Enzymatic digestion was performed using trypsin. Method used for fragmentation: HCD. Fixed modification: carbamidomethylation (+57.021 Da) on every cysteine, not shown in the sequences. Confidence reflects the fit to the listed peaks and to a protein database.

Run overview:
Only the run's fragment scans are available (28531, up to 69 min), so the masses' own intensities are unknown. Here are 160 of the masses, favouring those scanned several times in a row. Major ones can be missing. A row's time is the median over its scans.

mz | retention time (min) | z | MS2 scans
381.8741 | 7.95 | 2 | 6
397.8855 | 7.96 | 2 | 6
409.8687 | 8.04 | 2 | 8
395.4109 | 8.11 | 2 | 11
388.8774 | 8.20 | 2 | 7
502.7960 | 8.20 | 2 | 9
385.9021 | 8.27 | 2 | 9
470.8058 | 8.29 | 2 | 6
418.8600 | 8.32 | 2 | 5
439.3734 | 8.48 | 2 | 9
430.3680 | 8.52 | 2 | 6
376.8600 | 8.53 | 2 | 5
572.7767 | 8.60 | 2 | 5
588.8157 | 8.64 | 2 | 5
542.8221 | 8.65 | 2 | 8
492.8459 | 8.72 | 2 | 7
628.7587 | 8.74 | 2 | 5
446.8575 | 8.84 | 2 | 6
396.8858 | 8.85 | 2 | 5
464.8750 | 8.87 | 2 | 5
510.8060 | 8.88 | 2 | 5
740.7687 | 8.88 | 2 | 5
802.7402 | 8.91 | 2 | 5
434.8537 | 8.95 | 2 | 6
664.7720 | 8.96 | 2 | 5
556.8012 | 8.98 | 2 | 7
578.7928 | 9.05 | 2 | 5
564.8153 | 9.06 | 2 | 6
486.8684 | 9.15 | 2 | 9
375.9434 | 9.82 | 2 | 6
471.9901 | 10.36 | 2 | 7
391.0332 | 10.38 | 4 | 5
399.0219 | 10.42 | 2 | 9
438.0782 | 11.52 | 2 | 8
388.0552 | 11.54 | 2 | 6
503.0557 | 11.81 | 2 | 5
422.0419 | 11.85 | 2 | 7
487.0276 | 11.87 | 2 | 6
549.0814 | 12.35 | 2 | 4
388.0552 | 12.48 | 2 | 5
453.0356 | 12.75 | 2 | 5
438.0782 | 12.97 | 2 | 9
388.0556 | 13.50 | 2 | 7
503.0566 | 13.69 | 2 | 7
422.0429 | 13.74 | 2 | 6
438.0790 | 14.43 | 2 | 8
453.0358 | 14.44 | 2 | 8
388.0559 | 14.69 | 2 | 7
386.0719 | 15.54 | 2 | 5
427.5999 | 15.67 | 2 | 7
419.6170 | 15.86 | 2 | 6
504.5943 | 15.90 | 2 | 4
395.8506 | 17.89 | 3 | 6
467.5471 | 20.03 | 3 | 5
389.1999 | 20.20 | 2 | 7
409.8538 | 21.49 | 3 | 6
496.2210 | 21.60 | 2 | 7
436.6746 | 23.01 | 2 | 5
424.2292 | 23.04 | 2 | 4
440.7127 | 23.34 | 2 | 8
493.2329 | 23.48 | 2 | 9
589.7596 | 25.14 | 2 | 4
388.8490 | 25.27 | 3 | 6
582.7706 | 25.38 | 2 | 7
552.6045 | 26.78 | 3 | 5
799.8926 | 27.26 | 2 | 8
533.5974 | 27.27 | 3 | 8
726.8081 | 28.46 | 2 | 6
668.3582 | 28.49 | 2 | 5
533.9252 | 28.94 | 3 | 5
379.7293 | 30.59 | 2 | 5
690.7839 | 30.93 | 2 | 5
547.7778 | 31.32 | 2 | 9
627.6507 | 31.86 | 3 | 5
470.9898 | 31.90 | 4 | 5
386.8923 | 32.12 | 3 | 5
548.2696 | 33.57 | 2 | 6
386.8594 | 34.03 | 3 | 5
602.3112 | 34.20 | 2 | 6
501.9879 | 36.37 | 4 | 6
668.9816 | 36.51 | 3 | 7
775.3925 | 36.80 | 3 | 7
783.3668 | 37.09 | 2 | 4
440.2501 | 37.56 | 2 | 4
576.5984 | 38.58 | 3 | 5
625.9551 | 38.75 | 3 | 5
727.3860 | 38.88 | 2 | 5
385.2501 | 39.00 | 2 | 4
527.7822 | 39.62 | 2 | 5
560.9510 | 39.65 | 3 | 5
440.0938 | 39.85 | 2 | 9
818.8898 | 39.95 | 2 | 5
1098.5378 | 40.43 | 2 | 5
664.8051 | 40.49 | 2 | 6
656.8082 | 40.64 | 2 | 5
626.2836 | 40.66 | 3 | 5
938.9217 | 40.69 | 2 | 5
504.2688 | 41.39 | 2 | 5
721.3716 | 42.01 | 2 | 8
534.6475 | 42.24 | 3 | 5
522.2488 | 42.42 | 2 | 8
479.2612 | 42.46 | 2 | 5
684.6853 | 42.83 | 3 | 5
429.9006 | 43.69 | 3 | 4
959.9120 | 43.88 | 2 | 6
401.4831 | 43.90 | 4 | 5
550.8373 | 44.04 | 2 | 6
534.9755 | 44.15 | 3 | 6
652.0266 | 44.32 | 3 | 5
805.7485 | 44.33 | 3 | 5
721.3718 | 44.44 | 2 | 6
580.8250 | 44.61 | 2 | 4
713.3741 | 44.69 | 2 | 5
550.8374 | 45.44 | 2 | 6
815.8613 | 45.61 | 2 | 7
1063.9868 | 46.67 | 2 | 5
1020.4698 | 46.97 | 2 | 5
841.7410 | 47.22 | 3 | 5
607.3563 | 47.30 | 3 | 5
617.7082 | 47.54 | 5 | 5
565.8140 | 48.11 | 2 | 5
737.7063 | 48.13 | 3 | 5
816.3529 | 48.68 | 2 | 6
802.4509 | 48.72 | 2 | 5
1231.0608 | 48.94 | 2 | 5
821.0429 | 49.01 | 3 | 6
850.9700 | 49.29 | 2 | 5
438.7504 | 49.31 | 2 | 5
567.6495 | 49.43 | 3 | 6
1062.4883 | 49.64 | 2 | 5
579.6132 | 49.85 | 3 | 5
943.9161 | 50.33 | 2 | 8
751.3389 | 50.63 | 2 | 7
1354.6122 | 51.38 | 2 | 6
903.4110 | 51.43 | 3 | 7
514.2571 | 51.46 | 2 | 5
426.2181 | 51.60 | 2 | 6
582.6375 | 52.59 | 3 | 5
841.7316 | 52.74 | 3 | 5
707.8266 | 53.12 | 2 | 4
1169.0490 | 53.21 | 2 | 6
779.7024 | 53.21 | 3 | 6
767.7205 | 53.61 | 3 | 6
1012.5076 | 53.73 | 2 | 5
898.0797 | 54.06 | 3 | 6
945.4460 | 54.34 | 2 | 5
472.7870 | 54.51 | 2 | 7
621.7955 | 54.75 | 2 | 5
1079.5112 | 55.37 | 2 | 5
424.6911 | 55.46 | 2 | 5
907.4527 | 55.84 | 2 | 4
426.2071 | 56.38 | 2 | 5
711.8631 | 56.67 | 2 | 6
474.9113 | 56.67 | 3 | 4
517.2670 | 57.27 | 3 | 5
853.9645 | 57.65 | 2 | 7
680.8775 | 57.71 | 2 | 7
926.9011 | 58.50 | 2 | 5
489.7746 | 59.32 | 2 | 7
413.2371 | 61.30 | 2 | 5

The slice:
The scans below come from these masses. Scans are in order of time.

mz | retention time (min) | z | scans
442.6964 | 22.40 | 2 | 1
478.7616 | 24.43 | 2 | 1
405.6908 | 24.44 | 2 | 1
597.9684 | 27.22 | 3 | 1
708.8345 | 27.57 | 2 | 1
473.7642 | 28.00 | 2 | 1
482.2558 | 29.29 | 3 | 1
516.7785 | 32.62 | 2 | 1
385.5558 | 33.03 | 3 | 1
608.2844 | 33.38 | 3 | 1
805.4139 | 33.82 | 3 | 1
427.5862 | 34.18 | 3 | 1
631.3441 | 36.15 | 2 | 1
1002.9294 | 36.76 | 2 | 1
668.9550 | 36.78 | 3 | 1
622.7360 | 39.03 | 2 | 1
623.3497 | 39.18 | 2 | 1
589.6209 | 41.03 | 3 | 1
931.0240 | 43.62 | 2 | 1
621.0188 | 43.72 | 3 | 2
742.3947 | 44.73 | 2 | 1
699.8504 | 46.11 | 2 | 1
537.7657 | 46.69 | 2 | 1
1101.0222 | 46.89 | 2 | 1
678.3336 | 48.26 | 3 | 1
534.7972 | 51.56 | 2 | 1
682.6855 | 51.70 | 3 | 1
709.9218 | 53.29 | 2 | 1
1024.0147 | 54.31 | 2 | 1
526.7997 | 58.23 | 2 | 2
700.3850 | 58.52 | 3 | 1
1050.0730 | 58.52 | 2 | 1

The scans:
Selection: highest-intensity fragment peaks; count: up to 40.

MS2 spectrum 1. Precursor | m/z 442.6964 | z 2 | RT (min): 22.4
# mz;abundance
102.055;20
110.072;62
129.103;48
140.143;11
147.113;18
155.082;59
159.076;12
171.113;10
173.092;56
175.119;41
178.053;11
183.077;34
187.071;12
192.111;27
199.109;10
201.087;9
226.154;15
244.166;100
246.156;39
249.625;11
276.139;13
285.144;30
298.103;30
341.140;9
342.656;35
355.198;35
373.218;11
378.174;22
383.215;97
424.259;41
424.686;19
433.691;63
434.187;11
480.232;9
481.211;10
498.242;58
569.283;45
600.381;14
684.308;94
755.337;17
Potential peptides:
1) EADADHAR [0.99]
Labelled peaks: 175.12 (y1 +R); 246.16 (y2 +A); 383.22 (y3 +H); 498.24 (y4 +D); 249.63 (y4^2+); 569.28 (y5 +A); 285.14 (y5^2+); 684.31 (y6 +D); 342.66 (y6^2+); 755.34 (y7 +A); 378.17 (y7^2+); 201.09 (b2 +EA); 480.23 (y4-H2O); 481.21 (y4-NH3); 276.14 (y5-H2O^2+); 183.08 (b2-H2O); 298.10 (b3-H2O); 102.06 (a1); 173.09 (a2); 433.69 (parent-H2O^2+); 434.19 (parent-NH3^2+); 159.08 (internal-AD-CO); 187.07 (internal-AD); 110.07 (immonium H)

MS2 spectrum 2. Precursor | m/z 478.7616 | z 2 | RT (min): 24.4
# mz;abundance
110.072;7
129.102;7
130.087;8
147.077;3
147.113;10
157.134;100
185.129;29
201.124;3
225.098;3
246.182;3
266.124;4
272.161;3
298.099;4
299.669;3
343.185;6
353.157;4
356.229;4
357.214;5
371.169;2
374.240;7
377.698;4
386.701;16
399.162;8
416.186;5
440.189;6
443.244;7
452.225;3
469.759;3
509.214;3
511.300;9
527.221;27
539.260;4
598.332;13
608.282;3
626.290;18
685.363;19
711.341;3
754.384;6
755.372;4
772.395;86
Potential peptides:
1) ALSSSHQVK [0.99]
Labelled peaks: 147.11 (y1 +K); 246.18 (y2 +V); 374.24 (y3 +Q); 511.30 (y4 +H); 598.33 (y5 +S); 299.67 (y5^2+); 685.36 (y6 +S); 343.19 (y6^2+); 772.40 (y7 +S); 386.70 (y7^2+); 443.24 (y8^2+ +L); 185.13 (b2 +AL); 272.16 (b3 +S); 711.34 (b7); 129.10 (y1-H2O); 130.09 (y1-NH3); 356.23 (y3-H2O); 357.21 (y3-NH3); 754.38 (y7-H2O); 755.37 (y7-NH3); 377.70 (y7-H2O^2+); 157.13 (a2); 469.76 (parent-H2O^2+); 201.12 (internal-LS); 225.10 (internal-SH); 266.12 (internal-HQ); 353.16 (internal-SHQ); 399.16 (internal-SSSH); 440.19 (internal-SSHQ); 452.23 (internal-SHQV); 110.07 (immonium H)

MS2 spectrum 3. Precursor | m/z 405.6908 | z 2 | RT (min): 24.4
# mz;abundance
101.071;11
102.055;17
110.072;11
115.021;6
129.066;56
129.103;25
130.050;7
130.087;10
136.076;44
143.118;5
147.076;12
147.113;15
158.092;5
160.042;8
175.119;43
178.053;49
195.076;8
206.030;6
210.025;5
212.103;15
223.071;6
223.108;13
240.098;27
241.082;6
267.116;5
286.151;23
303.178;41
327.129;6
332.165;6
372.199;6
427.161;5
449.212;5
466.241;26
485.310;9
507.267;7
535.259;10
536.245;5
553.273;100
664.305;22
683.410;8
Potential peptides: no confident match

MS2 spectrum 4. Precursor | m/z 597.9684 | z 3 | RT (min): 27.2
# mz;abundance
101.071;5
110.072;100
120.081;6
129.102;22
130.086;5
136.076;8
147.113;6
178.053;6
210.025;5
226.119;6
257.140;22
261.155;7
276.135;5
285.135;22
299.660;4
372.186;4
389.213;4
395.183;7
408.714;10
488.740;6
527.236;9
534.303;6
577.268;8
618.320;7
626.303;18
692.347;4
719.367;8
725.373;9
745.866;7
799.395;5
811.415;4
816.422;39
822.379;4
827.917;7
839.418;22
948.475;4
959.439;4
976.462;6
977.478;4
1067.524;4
Potential peptides:
1) HFQNVVNHPTTQQNK [0.99]
Labelled peaks: 147.11 (y1 +K); 261.16 (y2 +N); 389.21 (y3 +Q); 618.32 (y5 +TQ); 719.37 (y6 +T); 816.42 (y7 +P); 408.71 (y7^2+); 1067.52 (y9 +NH); 827.92 (y14^2+); 285.14 (b2 +HF); 527.24 (b4 +QN); 626.30 (b5 +V); 725.37 (b6 +V); 839.42 (b7 +N); 488.74 (b8^2+ +H); 129.10 (y1-H2O); 130.09 (y1-NH3); 372.19 (y3-NH3); 799.40 (y7-NH3); 745.87 (y13-NH3^2+); 395.18 (b3-H2O); 959.44 (b8-NH3); 257.14 (a2); 811.42 (a7); 276.14 (internal-FQ); 101.07 (immonium Q); 110.07 (immonium H); 120.08 (immonium F)

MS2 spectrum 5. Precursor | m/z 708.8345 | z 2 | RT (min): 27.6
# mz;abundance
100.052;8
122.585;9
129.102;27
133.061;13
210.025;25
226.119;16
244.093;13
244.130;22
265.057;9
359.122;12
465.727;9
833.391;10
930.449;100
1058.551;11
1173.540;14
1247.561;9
Potential peptides:
1) DQDKPTEEAVER [0.90]
Labelled peaks: 833.39 (y7); 930.45 (y8 +P); 465.73 (y8^2+); 1058.55 (y9 +K); 244.09 (b2 +DQ); 359.12 (b3 +D); 244.13 (internal-DK)

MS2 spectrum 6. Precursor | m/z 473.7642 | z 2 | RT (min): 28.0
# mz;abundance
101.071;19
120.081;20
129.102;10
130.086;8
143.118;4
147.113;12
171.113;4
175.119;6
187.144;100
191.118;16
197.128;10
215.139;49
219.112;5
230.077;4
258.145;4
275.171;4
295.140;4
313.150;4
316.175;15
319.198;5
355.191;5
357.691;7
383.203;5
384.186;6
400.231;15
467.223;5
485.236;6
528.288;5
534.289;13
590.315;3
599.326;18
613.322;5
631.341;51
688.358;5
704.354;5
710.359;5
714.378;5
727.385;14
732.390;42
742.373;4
Potential peptides:
1) TLTPSQATK [0.99]
Labelled peaks: 147.11 (y1 +K); 319.20 (y3 +AT); 534.29 (y5 +SQ); 631.34 (y6 +P); 316.18 (y6^2+); 732.39 (y7 +T); 215.14 (b2 +TL); 129.10 (y1-H2O); 130.09 (y1-NH3); 714.38 (y7-H2O); 357.69 (y7-H2O^2+); 197.13 (b2-H2O); 187.14 (a2); 295.14 (internal-PSQ-H2O); 313.15 (internal-PSQ); 384.19 (internal-PSQA); 485.24 (internal-PSQAT); 101.07 (immonium Q)

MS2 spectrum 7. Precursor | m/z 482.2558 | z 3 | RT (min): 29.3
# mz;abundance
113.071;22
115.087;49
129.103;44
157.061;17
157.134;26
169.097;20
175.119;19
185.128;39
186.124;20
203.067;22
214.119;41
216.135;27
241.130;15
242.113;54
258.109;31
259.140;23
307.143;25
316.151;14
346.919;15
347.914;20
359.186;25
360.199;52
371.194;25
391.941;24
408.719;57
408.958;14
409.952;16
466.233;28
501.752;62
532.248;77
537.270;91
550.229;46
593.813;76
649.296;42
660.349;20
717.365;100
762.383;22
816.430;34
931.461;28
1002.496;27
Potential peptides:
1) TRLAADVGKGDGQR selected as M+1 [0.90]
Labelled peaks: 175.12 (y1 +R); 360.20 (y3 +GQ); 532.25 (y5 +GD); 660.35 (y6 +K); 717.37 (y7 +G); 359.19 (y7^2+); 816.43 (y8 +V); 408.72 (y8^2+); 931.46 (y9 +D); 466.23 (y9^2+); 1002.50 (y10 +A); 501.75 (y10^2+); 537.27 (y11^2+ +A); 593.81 (y12^2+ +L); 186.12 (b3^2+ +TRL); 241.13 (b2-NH3); 157.13 (internal-LA-CO); 185.13 (internal-LA); 258.11 (internal-AAD); 371.19 (internal-LAAD)

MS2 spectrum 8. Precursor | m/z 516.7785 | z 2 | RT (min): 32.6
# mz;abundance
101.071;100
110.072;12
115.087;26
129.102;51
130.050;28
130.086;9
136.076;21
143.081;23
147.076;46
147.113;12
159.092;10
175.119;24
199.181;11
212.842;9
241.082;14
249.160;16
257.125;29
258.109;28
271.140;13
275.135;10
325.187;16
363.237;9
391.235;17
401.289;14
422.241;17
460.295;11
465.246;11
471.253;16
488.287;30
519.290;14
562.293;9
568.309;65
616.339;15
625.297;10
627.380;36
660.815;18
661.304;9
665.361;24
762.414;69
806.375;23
Potential peptides:
1) AAQPPPPVQQ [0.99]
Labelled peaks: 147.08 (y1 +Q); 275.14 (y2 +Q); 471.25 (y4 +PV); 568.31 (y5 +P); 665.36 (y6 +P); 762.41 (y7 +P); 143.08 (b2 +AA); 271.14 (b3 +Q); 465.25 (b5 +PP); 562.29 (b6 +P); 130.05 (y1-NH3); 257.13 (y2-H2O); 258.11 (y2-NH3); 115.09 (a2); 325.19 (internal-PVQ); 391.24 (internal-PPPV); 422.24 (internal-PPVQ); 488.29 (internal-PPPPV); 519.29 (internal-PPPVQ); 101.07 (immonium Q)

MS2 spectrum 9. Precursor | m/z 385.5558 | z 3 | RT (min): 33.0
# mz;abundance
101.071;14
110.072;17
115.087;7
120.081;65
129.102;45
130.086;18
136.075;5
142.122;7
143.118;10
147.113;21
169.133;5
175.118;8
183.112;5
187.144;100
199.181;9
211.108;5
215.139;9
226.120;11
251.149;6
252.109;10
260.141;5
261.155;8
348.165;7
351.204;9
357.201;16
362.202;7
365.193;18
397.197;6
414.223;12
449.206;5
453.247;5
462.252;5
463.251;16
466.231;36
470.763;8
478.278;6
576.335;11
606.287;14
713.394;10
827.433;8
Potential peptides:
1) TLINHLTTNK [0.99]
Labelled peaks: 147.11 (y1 +K); 261.16 (y2 +N); 362.20 (y3 +T); 463.25 (y4 +T); 576.34 (y5 +L); 713.39 (y6 +H); 357.20 (y6^2+); 827.43 (y7 +N); 414.22 (y7^2+); 470.76 (y8^2+ +I); 215.14 (b2 +TL); 129.10 (y1-H2O); 130.09 (y1-NH3); 462.25 (y8-NH3^2+); 187.14 (a2); 251.15 (internal-HL); 252.11 (internal-NH); 365.19 (internal-INH); 453.25 (internal-HLTT); 478.28 (internal-LINH); 110.07 (immonium H)

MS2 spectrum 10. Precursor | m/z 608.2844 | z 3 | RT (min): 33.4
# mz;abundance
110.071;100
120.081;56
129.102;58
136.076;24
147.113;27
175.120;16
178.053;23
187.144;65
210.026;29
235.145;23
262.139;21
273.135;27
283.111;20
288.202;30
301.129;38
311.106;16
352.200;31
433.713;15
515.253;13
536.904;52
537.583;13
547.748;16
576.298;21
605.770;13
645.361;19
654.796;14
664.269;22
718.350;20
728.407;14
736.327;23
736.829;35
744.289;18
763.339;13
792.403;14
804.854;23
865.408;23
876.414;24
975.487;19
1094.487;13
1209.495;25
Potential peptides:
1) TIHYVDGGDFGNREDK [0.99]
Labelled peaks: 147.11 (y1 +K); 262.14 (y2 +D); 718.35 (y6); 865.41 (y7 +F); 1094.49 (y10 +GGD); 547.75 (y10^2+); 654.80 (y12^2+ +VD); 736.33 (y13^2+ +Y); 804.85 (y14^2+ +H); 536.90 (y14^3+); 352.20 (b3 +TIH); 129.10 (y1-H2O); 187.14 (a2); 273.14 (internal-HY-CO); 301.13 (internal-HY); 110.07 (immonium H); 120.08 (immonium F); 136.08 (immonium Y); 736.83 (y13^2+ isotope)

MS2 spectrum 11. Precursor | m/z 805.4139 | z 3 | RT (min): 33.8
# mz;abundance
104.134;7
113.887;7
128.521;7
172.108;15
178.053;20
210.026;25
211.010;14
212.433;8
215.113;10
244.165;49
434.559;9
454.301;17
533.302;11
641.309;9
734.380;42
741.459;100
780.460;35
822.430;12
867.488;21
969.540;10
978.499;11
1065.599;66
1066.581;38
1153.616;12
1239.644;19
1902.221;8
Potential peptides: unidentified

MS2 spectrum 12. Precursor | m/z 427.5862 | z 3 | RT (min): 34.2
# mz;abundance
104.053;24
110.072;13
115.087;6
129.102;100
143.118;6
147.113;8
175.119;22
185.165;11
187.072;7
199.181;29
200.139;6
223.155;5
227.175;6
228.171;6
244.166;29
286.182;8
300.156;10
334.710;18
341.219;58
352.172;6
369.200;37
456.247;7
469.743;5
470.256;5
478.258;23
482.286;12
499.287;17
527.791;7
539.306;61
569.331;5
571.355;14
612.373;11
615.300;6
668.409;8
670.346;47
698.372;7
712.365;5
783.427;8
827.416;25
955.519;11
Potential peptides:
1) IIVKEEVEPPK [0.99]
Labelled peaks: 147.11 (y1 +K); 244.17 (y2 +P); 341.22 (y3 +P); 470.26 (y4 +E); 569.33 (y5 +V); 698.37 (y6 +E); 827.42 (y7 +E); 955.52 (y8 +K); 478.26 (y8^2+); 527.79 (y9^2+ +V); 227.18 (b2 +II); 129.10 (y1-H2O); 469.74 (y8-NH3^2+); 199.18 (a2)
Probably mixed in: AKGELIMGIGHR, charge 3, m/z 427.91; its peaks: 175.12 (y1); 200.14 (b2); 369.20 (y3); 482.29 (y4); 499.29 (b5); 539.31 (y5); 612.37 (b6); 670.35 (y6); 783.43 (y7)

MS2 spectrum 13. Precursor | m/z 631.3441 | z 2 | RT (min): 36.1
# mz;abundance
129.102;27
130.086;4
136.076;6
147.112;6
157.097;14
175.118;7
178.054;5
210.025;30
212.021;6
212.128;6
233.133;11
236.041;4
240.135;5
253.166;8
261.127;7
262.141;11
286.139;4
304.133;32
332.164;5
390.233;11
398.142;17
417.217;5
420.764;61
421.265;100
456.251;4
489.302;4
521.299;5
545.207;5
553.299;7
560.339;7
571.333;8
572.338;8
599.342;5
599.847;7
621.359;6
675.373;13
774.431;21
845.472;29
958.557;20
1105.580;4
Potential peptides:
1) GVM[+15.9949]LAVDAVKDK [0.99]
Labelled peaks: 147.11 (y1 +K); 262.14 (y2 +D); 390.23 (y3 +K); 489.30 (y4 +V); 560.34 (y5 +A); 675.37 (y6 +D); 774.43 (y7 +V); 845.47 (y8 +A); 958.56 (y9 +L); 1105.58 (y10 +M[+15.9949]); 553.30 (y10^2+); 157.10 (b2 +GV); 304.13 (b3 +M[+15.9949]); 417.22 (b4 +L); 130.09 (y1-NH3); 521.30 (y10-CH4SO^2+); 240.14 (b3-CH4SO); 129.10 (a2); 599.34 (parent-CH4SO^2+); 286.14 (internal-AVD); 332.16 (internal-M[+15.9949]LA); 599.85 (parent-CH4SO^2+ isotope)

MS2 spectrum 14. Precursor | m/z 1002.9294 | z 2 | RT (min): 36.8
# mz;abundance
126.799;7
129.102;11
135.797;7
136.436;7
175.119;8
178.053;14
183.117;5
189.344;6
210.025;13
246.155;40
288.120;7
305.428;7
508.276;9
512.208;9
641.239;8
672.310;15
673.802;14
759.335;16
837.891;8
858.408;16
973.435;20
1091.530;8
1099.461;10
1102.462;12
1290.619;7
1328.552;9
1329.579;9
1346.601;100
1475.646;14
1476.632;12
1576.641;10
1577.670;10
Potential peptides:
1) GGQDATEPFEDVSHSSDAR [0.85]
2) AGQDASEPFEDVSHSSDAR [0.15]
The evidence is split between these peptides.
Labelled peaks for the leading candidate: 175.12 (y1 +R); 246.16 (y2 +A); 672.31 (y6); 759.34 (y7 +S); 858.41 (y8 +V); 973.44 (y9 +D); 1102.46 (y10 +E); 1346.60 (y12 +PF); 673.80 (y12^2+); 1475.65 (y13 +E); 1329.58 (y12-NH3); 512.21 (b6-H2O); 288.12 (internal-DAT)

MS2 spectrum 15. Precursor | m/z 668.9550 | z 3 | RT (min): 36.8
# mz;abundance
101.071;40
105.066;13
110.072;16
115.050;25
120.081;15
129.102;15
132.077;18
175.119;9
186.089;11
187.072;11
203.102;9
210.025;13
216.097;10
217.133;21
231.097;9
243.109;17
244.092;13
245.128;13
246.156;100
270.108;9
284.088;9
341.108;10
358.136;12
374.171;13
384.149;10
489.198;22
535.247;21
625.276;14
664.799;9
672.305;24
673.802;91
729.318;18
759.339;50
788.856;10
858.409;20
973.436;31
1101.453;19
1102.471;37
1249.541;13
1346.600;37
Same neutral mass as scan 14, at another charge and at about the same time. The peaks in common include scan 14's y2, y6, y7, y8, y9, y10, y12 and y12^2+.
Potential peptides:
1) GGQDATEPFEDVSHSSDAR [0.99]
Labelled peaks: 175.12 (y1 +R); 246.16 (y2 +A); 535.25 (y5 +SSD); 672.31 (y6 +H); 759.34 (y7 +S); 858.41 (y8 +V); 973.44 (y9 +D); 1102.47 (y10 +E); 1249.54 (y11 +F); 625.28 (y11^2+); 1346.60 (y12 +P); 673.80 (y12^2+); 115.05 (b2 +GG); 243.11 (b3 +Q); 358.14 (b4 +D); 216.10 (y4-NH3^2+); 664.80 (y12-H2O^2+); 729.32 (y13-H2O^2+); 341.11 (b4-NH3); 186.09 (internal-GQ); 187.07 (internal-DA); 203.10 (internal-TE-CO); 217.13 (internal-PF-CO); 231.10 (internal-TE); 244.09 (internal-QD); 245.13 (internal-PF); 374.17 (internal-EPF); 489.20 (internal-PFED); 101.07 (immonium Q); 110.07 (immonium H); 120.08 (immonium F)

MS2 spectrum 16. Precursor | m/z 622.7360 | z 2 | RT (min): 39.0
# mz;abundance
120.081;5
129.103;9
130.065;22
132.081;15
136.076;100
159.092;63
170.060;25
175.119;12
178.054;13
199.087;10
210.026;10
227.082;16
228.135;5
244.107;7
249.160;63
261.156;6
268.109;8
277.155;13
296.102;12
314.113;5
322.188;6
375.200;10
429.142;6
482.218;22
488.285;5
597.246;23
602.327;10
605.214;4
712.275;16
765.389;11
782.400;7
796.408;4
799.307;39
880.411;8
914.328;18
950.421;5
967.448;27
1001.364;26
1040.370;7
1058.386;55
Potential peptides:
1) WGSDSDDCFR [0.99]
Labelled peaks: 175.12 (y1 +R); 322.19 (y2 +F); 482.22 (y3 +C); 597.25 (y4 +D); 712.28 (y5 +D); 799.31 (y6 +S); 914.33 (y7 +D); 1001.36 (y8 +S); 1058.39 (y9 +G); 244.11 (b2 +WG); 1040.37 (y9-H2O); 120.08 (immonium F); 159.09 (immonium W)

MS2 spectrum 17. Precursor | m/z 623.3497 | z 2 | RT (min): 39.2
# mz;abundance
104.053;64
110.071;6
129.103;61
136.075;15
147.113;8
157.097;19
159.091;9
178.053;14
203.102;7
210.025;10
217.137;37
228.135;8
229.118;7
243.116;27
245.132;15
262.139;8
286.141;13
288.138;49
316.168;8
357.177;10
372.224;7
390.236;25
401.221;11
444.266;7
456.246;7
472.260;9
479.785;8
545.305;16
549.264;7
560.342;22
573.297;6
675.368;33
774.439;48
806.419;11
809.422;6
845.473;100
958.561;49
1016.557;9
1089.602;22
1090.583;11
Against scan 13, this peptide measures about 15.99 Da lighter. The peaks in common include that scan's y1, y2, y3, y5, y6, y7, y8 and y9. Shifted by that mass, divided by the ion's charge: scan 13's b3 to 288.14, b4 to 401.22, y10 to 1089.60, y10^2+ to 545.31.
Potential peptides:
1) GVMLAVDAVKDK [0.99]
Labelled peaks: 147.11 (y1 +K); 262.14 (y2 +D); 390.24 (y3 +K); 560.34 (y5 +AV); 675.37 (y6 +D); 774.44 (y7 +V); 845.47 (y8 +A); 958.56 (y9 +L); 479.79 (y9^2+); 1089.60 (y10 +M); 545.31 (y10^2+); 157.10 (b2 +GV); 288.14 (b3 +M); 401.22 (b4 +L); 472.26 (b5 +A); 372.22 (y3-H2O); 129.10 (a2); 444.27 (a5); 217.14 (internal-ML-CO); 245.13 (internal-ML); 286.14 (internal-AVD); 316.17 (internal-MLA); 357.18 (internal-AVDA); 104.05 (immonium M)

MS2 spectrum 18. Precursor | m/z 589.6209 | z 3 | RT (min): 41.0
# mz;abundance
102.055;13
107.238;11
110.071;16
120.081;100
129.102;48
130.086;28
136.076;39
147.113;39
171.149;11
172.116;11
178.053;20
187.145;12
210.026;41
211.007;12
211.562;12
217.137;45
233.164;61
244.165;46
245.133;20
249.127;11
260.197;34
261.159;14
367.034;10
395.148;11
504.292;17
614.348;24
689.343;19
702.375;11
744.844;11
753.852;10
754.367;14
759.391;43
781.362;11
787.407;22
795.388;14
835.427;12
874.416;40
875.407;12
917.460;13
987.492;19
Potential peptides:
1) LFEM[+15.9949]DKIDGPSEEIK [0.99]
Labelled peaks: 147.11 (y1 +K); 260.20 (y2 +I); 702.38 (y6); 759.39 (y7 +G); 874.42 (y8 +D); 987.49 (y9 +I); 689.34 (y12^2+ +M[+15.9949]DK); 753.85 (y13^2+ +E); 261.16 (b2 +LF); 129.10 (y1-H2O); 130.09 (y1-NH3); 744.84 (y13-H2O^2+); 233.16 (a2); 102.06 (immonium E); 120.08 (immonium F)

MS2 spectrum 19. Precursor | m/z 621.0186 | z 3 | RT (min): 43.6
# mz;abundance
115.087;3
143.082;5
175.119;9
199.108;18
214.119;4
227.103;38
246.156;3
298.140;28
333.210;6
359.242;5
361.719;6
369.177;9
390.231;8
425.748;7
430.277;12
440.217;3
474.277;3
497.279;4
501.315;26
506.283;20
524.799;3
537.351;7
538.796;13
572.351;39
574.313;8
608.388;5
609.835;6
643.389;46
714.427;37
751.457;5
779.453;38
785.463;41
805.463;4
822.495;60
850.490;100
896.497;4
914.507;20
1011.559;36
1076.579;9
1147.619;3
Potential peptides:
1) RPALVAGGGAPEAAAAAALAR [0.99]
Labelled peaks: 175.12 (y1 +R); 246.16 (y2 +A); 359.24 (y3 +L); 430.28 (y4 +A); 501.32 (y5 +A); 572.35 (y6 +A); 643.39 (y7 +A); 714.43 (y8 +A); 785.46 (y9 +A); 914.51 (y10 +E); 1011.56 (y11 +P); 506.28 (y11^2+); 537.35 (b5); 608.39 (b6 +A); 333.21 (b7^2+ +G); 361.72 (b8^2+ +G); 779.45 (b9 +G); 390.23 (b9^2+); 850.49 (b10 +A); 425.75 (b10^2+); 474.28 (b11^2+ +P); 1076.58 (b12 +E); 538.80 (b12^2+); 1147.62 (b13 +A); 574.31 (b13^2+); 609.84 (b14^2+ +A); 896.50 (y10-H2O); 497.28 (y11-H2O^2+); 751.46 (a9); 822.50 (a10); 115.09 (internal-AA-CO); 143.08 (internal-AA); 199.11 (internal-PE-CO); 214.12 (internal-AAA); 227.10 (internal-PE); 298.14 (internal-APE); 369.18 (internal-APEA); 440.22 (internal-PEAAA)

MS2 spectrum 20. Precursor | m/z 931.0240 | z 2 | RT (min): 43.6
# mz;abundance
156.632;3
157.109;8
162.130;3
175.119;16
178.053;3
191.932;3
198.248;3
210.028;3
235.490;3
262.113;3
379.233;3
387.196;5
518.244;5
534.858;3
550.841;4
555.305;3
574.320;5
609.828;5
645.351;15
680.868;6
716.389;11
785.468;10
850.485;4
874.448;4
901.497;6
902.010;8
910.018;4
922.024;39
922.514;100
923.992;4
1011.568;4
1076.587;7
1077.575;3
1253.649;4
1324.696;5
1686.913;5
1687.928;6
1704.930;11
Same neutral mass as scan 19, in a different charge state and at about the same time. The peaks in common include that scan's b10, b12, b13^2+, b14^2+, y1, y9 and y11.
Potential peptides:
1) RPALVAGGGAPEAAAAAALAR [0.99]
Labelled peaks: 175.12 (y1 +R); 785.47 (y9); 1011.57 (y11 +PE); 1253.65 (y15); 1324.70 (y16 +A); 1704.93 (y20); 850.49 (b10); 1076.59 (b12 +PE); 574.32 (b13^2+ +A); 609.83 (b14^2+ +A); 645.35 (b15^2+ +A); 680.87 (b16^2+ +A); 716.39 (b17^2+ +A); 1686.91 (b20 +ALA); 157.11 (y1-H2O); 1687.93 (y20-NH3); 922.02 (parent-H2O^2+); 922.51 (parent-NH3^2+)

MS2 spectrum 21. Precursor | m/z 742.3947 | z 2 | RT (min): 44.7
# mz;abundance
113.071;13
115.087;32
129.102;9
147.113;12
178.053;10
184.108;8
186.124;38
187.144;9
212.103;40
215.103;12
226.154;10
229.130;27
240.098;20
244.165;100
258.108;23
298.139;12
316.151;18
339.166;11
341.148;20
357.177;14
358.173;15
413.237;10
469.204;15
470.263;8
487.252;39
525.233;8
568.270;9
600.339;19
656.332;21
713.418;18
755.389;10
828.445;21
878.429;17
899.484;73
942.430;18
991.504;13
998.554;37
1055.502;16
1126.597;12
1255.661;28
Potential peptides:
1) AR[+0.9840]EQVADLIGADPK [0.90]
Labelled peaks: 147.11 (y1 +K); 244.17 (y2 +P); 487.25 (y5 +GAD); 600.34 (y6 +I); 713.42 (y7 +L); 828.45 (y8 +D); 899.48 (y9 +A); 998.55 (y10 +V); 1126.60 (y11 +Q); 1255.66 (y12 +E); 229.13 (b2 +AR[+0.9840]); 358.17 (b3 +E); 656.33 (b6 +QVA); 129.10 (y1-H2O); 226.15 (y2-H2O); 212.10 (b2-NH3); 341.15 (b3-NH3); 469.20 (b4-NH3); 568.27 (b5-NH3); 240.10 (internal-EQ-H2O); 258.11 (internal-EQ); 339.17 (internal-EQV-H2O); 357.18 (internal-EQV); 413.24 (internal-ADLI)

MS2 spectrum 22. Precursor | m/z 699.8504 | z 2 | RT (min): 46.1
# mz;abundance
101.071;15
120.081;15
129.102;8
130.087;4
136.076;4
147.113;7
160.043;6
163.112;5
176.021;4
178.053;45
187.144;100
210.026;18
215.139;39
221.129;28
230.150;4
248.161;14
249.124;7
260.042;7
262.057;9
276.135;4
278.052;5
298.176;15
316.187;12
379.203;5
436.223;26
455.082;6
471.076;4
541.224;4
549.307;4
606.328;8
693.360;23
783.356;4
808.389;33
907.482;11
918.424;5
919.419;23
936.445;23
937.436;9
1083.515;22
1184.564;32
Potential peptides:
1) TLTFQDSGIGMTK [0.75]
2) TITFQDSGIGMTK [0.25]
The sequence fits with Ile and with Leu.
Labelled peaks for the leading candidate: 147.11 (y1 +K); 248.16 (y2 +T); 379.20 (y3 +M); 436.22 (y4 +G); 549.31 (y5 +I); 606.33 (y6 +G); 693.36 (y7 +S); 808.39 (y8 +D); 936.45 (y9 +Q); 1083.52 (y10 +F); 1184.56 (y11 +T); 215.14 (b2 +TL); 316.19 (b3 +T); 129.10 (y1-H2O); 130.09 (y1-NH3); 230.15 (y2-H2O); 919.42 (y9-NH3); 298.18 (b3-H2O); 187.14 (a2); 221.13 (internal-TF-CO); 249.12 (internal-TF); 276.14 (internal-FQ); 101.07 (immonium Q); 120.08 (immonium F)

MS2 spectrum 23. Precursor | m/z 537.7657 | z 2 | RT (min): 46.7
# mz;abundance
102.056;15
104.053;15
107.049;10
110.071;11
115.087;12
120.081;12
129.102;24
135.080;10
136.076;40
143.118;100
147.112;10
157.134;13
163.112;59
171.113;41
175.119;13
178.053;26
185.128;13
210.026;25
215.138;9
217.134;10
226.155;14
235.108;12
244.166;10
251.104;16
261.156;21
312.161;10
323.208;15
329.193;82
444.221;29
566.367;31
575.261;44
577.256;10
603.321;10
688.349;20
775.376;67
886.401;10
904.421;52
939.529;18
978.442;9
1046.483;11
Potential peptides:
1) GLESLMDGPR [0.99]
Labelled peaks: 175.12 (y1 +R); 329.19 (y3 +GP); 444.22 (y4 +D); 575.26 (y5 +M); 688.35 (y6 +L); 775.38 (y7 +S); 904.42 (y8 +E); 171.11 (b2 +GL); 143.12 (a2); 102.06 (immonium E); 104.05 (immonium M)

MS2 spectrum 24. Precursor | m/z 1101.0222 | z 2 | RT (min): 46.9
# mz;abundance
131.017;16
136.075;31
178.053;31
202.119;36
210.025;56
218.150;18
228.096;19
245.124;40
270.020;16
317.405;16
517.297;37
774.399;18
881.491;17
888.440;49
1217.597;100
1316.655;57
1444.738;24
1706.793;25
Potential peptides:
1) SRYSDFQ[+0.9840]VSEINEQGEIAK [0.70]
2) SRYSDFQVSEINEQGEIAK selected as M+1 [0.15]
A deamidated peptide is hard to tell from a heavier isotope of the unmodified one.
Labelled peaks for the leading candidate: 218.15 (y2 +AK); 517.30 (y5 +GEI); 774.40 (y7 +EQ); 888.44 (y8 +N); 1217.60 (y11 +SEI); 1316.66 (y12 +V); 136.08 (immonium Y)

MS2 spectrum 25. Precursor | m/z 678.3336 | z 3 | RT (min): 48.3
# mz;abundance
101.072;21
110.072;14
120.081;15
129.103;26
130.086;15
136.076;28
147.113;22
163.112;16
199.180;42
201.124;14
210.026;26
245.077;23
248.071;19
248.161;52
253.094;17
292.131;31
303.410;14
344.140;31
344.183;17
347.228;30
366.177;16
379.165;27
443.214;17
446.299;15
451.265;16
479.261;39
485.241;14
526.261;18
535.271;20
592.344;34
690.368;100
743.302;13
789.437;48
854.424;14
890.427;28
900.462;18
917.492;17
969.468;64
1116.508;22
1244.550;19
Potential peptides:
1) IIDHIFDDM[+15.9949]QVDEVVTK [0.99]
Labelled peaks: 147.11 (y1 +K); 248.16 (y2 +T); 347.23 (y3 +V); 446.30 (y4 +V); 690.37 (y6 +DE); 789.44 (y7 +V); 917.49 (y8 +Q); 479.26 (b4); 592.34 (b5 +I); 969.47 (b8 +FDD); 485.24 (b8^2+); 1116.51 (b9 +M[+15.9949]); 1244.55 (b10 +Q); 129.10 (y1-H2O); 130.09 (y1-NH3); 900.46 (y8-NH3); 199.18 (a2); 451.27 (a4); 201.12 (internal-VT); 245.08 (internal-DE); 253.09 (internal-DH); 366.18 (internal-IDH); 443.21 (internal-VDEV); 101.07 (immonium Q); 110.07 (immonium H); 120.08 (immonium F)

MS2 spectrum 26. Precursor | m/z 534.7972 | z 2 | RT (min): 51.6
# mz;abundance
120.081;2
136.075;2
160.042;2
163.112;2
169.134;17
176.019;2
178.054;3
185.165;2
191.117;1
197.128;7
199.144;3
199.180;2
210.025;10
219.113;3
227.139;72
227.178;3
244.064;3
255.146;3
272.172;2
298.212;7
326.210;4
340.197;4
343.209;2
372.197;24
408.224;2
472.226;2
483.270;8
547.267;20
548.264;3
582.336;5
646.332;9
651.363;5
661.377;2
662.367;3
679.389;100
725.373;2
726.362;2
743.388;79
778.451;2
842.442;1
Potential peptides:
1) [+42.0106]-ALVPVGM[+15.9949]APR [0.99]
Labelled peaks: 272.17 (y2 +PR); 343.21 (y3 +A); 547.27 (y5 +GM[+15.9949]); 646.33 (y6 +V); 743.39 (y7 +P); 372.20 (y7^2+); 227.14 (b2 +[+42.0106]-AL); 326.21 (b3 +V); 255.15 (y2-NH3); 483.27 (y5-CH4SO); 582.34 (y6-CH4SO); 679.39 (y7-CH4SO); 726.36 (y7-NH3); 340.20 (y7-CH4SO^2+); 199.14 (a2); 298.21 (a3); 169.13 (internal-VP-CO); 197.13 (internal-VP); 472.23 (internal-PVGM[+15.9949]A)

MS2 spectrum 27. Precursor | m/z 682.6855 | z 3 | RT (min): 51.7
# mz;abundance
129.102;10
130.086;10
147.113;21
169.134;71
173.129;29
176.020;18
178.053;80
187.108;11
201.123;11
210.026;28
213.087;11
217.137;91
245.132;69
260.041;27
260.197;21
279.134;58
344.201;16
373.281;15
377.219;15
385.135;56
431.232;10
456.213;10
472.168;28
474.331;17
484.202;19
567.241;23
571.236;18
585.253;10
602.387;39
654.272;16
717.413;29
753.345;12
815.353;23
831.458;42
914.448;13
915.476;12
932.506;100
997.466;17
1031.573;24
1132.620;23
Potential peptides:
1) LMVSPDGDVTVTNDGATILK [0.99]
Labelled peaks: 147.11 (y1 +K); 260.20 (y2 +L); 373.28 (y3 +I); 474.33 (y4 +T); 602.39 (y6 +GA); 717.41 (y7 +D); 831.46 (y8 +N); 932.51 (y9 +T); 1031.57 (y10 +V); 1132.62 (y11 +T); 245.13 (b2 +LM); 344.20 (b3 +V); 431.23 (b4 +S); 815.35 (b8); 129.10 (y1-H2O); 130.09 (y1-NH3); 915.48 (y9-NH3); 997.47 (b10-H2O); 217.14 (a2); 173.13 (internal-VT-CO); 187.11 (internal-VS); 201.12 (internal-VT); 213.09 (internal-PD); 385.14 (internal-PDGD); 484.20 (internal-PDGDV); 585.25 (internal-PDGDVT)

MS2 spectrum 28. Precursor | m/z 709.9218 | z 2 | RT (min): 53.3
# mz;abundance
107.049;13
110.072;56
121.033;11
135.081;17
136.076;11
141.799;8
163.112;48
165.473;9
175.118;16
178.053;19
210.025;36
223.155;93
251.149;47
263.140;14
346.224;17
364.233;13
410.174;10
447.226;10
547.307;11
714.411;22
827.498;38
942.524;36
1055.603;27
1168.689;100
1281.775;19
Potential peptides:
1) HILIDLPTLVER [0.99]
Labelled peaks: 175.12 (y1 +R); 714.41 (y6); 827.50 (y7 +L); 942.52 (y8 +D); 1055.60 (y9 +I); 1168.69 (y10 +L); 1281.78 (y11 +I); 251.15 (b2 +HI); 364.23 (b3 +L); 346.22 (b3-H2O); 223.16 (a2); 110.07 (immonium H)

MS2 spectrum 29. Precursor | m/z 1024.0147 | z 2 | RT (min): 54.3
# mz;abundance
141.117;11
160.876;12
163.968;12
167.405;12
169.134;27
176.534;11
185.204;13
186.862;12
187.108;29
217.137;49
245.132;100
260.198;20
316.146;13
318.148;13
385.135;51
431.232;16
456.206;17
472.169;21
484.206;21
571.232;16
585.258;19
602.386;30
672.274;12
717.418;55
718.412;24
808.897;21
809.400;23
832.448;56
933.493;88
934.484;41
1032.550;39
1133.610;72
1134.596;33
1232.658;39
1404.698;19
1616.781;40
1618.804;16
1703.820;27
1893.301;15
Compared with scan 27, this peptide measures about 0.98 Da heavier. Shared peaks include that scan's b2, b4, y2, y6 and y7. Shifted by that mass: scan 27's y8 to 832.45, y9 to 933.49, y10 to 1032.55, y11 to 1133.61.
Potential peptides:
1) LMVSPDGDVTVTN[+0.9840]DGATILK [0.99]
Labelled peaks: 260.20 (y2 +LK); 602.39 (y6); 717.42 (y7 +D); 832.45 (y8 +N[+0.9840]); 933.49 (y9 +T); 1032.55 (y10 +V); 1133.61 (y11 +T); 1232.66 (y12 +V); 1404.70 (y14 +GD); 1616.78 (y16 +PD); 808.90 (y16^2+); 1703.82 (y17 +S); 245.13 (b2 +LM); 431.23 (b4 +VS); 217.14 (a2); 187.11 (internal-VS); 318.15 (internal-MVS); 385.14 (internal-PDGD); 484.21 (internal-PDGDV); 809.40 (y16^2+ isotope)

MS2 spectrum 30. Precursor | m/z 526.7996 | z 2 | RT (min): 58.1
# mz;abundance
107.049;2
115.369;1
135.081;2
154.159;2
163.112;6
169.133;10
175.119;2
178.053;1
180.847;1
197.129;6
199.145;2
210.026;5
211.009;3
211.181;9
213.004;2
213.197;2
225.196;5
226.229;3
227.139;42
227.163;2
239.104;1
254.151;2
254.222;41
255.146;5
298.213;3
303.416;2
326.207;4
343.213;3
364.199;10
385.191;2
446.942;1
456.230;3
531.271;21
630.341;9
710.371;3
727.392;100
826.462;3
Relative to scan 26, this peptide measures about 16.00 Da lighter. Recurring here: scan 26's b2, b3 and y3. Shifted by that mass, divided by the ion's charge: scan 26's y5 to 531.27, y6 to 630.34, y7 to 727.39, y7^2+ to 364.20.
Potential peptides:
1) [+42.0106]-ALVPVGMAPR [0.99]
Labelled peaks: 175.12 (y1 +R); 343.21 (y3 +AP); 531.27 (y5 +GM); 630.34 (y6 +V); 727.39 (y7 +P); 364.20 (y7^2+); 826.46 (y8 +V); 227.14 (b2 +[+42.0106]-AL); 326.21 (b3 +V); 255.15 (y2-NH3); 710.37 (y7-NH3); 199.15 (a2); 298.21 (a3); 169.13 (internal-VP-CO); 197.13 (internal-VP); 254.15 (internal-PVG); 385.19 (internal-PVGM); 456.23 (internal-PVGMA)

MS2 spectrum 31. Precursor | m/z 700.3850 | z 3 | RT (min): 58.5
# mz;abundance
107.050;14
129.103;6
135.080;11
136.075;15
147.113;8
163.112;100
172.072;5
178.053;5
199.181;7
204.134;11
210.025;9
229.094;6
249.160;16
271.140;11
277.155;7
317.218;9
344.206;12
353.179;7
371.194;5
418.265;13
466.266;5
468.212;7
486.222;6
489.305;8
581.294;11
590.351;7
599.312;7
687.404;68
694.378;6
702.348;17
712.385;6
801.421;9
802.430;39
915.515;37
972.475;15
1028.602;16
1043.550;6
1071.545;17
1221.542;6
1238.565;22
Potential peptides:
1) LYDGPGVVGNVLIDPTATIGK [0.99]
Labelled peaks: 147.11 (y1 +K); 204.13 (y2 +G); 317.22 (y3 +I); 418.27 (y4 +T); 489.31 (y5 +A); 590.35 (y6 +T); 687.40 (y7 +P); 344.21 (y7^2+); 802.43 (y8 +D); 915.52 (y9 +I); 1028.60 (y10 +L); 277.16 (b2 +LY); 702.35 (b7); 801.42 (b8 +V); 972.48 (b10 +GN); 1071.55 (b11 +V); 129.10 (y1-H2O); 249.16 (a2); 1043.55 (a11); 694.38 (parent-H2O^3+); 172.07 (internal-GN); 271.14 (internal-VGN); 371.19 (internal-PTAT); 136.08 (immonium Y)

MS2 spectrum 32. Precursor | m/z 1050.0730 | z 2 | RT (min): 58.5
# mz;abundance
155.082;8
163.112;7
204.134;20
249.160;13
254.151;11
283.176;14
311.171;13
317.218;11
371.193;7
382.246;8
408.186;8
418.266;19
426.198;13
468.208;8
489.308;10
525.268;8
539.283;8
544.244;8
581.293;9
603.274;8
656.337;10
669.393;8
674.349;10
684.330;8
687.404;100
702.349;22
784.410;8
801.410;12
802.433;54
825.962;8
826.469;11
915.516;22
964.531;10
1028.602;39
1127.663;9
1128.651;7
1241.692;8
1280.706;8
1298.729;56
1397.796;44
The same neutral mass as scan 31, at another charge and at about the same time. Shared peaks include scan 31's y2, y3, y4, y5, y7, y8, y9 and y10.
Potential peptides:
1) LYDGPGVVGNVLIDPTATIGK [0.99]
Labelled peaks: 204.13 (y2 +GK); 317.22 (y3 +I); 418.27 (y4 +T); 489.31 (y5 +A); 687.40 (y7 +PT); 802.43 (y8 +D); 915.52 (y9 +I); 1028.60 (y10 +L); 1127.66 (y11 +V); 1241.69 (y12 +N); 1298.73 (y13 +G); 1397.80 (y14 +V); 825.96 (y17^2+ +PGV); 603.27 (b6); 702.35 (b7 +V); 801.41 (b8 +V); 669.39 (y7-H2O); 784.41 (y8-H2O); 684.33 (b7-H2O); 1280.71 (b13-NH3); 249.16 (a2); 674.35 (a7); 155.08 (internal-GP); 254.15 (internal-PGV); 311.17 (internal-GPGV); 371.19 (internal-PTAT); 826.47 (y17^2+ isotope)

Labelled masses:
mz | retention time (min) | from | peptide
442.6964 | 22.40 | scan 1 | EADADHAR
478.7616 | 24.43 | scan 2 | ALSSSHQVK
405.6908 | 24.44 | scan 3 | unassigned
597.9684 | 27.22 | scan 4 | HFQNVVNHPTTQQNK
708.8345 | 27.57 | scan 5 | DQDKPTEEAVER
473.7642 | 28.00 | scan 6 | TLTPSQATK
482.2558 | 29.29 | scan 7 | TRLAADVGKGDGQR selected as M+1
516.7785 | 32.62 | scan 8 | AAQPPPPVQQ
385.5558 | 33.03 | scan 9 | TLINHLTTNK
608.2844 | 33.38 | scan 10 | TIHYVDGGDFGNREDK
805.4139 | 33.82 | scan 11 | unassigned
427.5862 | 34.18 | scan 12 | IIVKEEVEPPK
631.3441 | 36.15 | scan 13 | GVM[+15.9949]LAVDAVKDK
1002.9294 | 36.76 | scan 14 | GGQDATEPFEDVSHSSDAR
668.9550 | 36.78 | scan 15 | GGQDATEPFEDVSHSSDAR
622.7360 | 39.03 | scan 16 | WGSDSDDCFR
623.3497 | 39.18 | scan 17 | GVMLAVDAVKDK
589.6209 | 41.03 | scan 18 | LFEM[+15.9949]DKIDGPSEEIK
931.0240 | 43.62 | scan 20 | RPALVAGGGAPEAAAAAALAR
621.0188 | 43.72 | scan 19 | RPALVAGGGAPEAAAAAALAR
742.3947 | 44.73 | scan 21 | AR[+0.9840]EQVADLIGADPK
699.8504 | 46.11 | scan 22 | TLTFQDSGIGMTK (I or L uncertain)
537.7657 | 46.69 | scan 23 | GLESLMDGPR
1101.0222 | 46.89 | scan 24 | SRYSDFQ[+0.9840]VSEINEQGEIAK (uncertain)
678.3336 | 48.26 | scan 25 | IIDHIFDDM[+15.9949]QVDEVVTK
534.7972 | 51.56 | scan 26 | [+42.0106]-ALVPVGM[+15.9949]APR
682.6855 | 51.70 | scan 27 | LMVSPDGDVTVTNDGATILK
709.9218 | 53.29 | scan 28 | HILIDLPTLVER
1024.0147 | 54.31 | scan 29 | LMVSPDGDVTVTN[+0.9840]DGATILK
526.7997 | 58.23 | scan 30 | [+42.0106]-ALVPVGMAPR
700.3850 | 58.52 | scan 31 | LYDGPGVVGNVLIDPTATIGK
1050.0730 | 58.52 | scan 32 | LYDGPGVVGNVLIDPTATIGK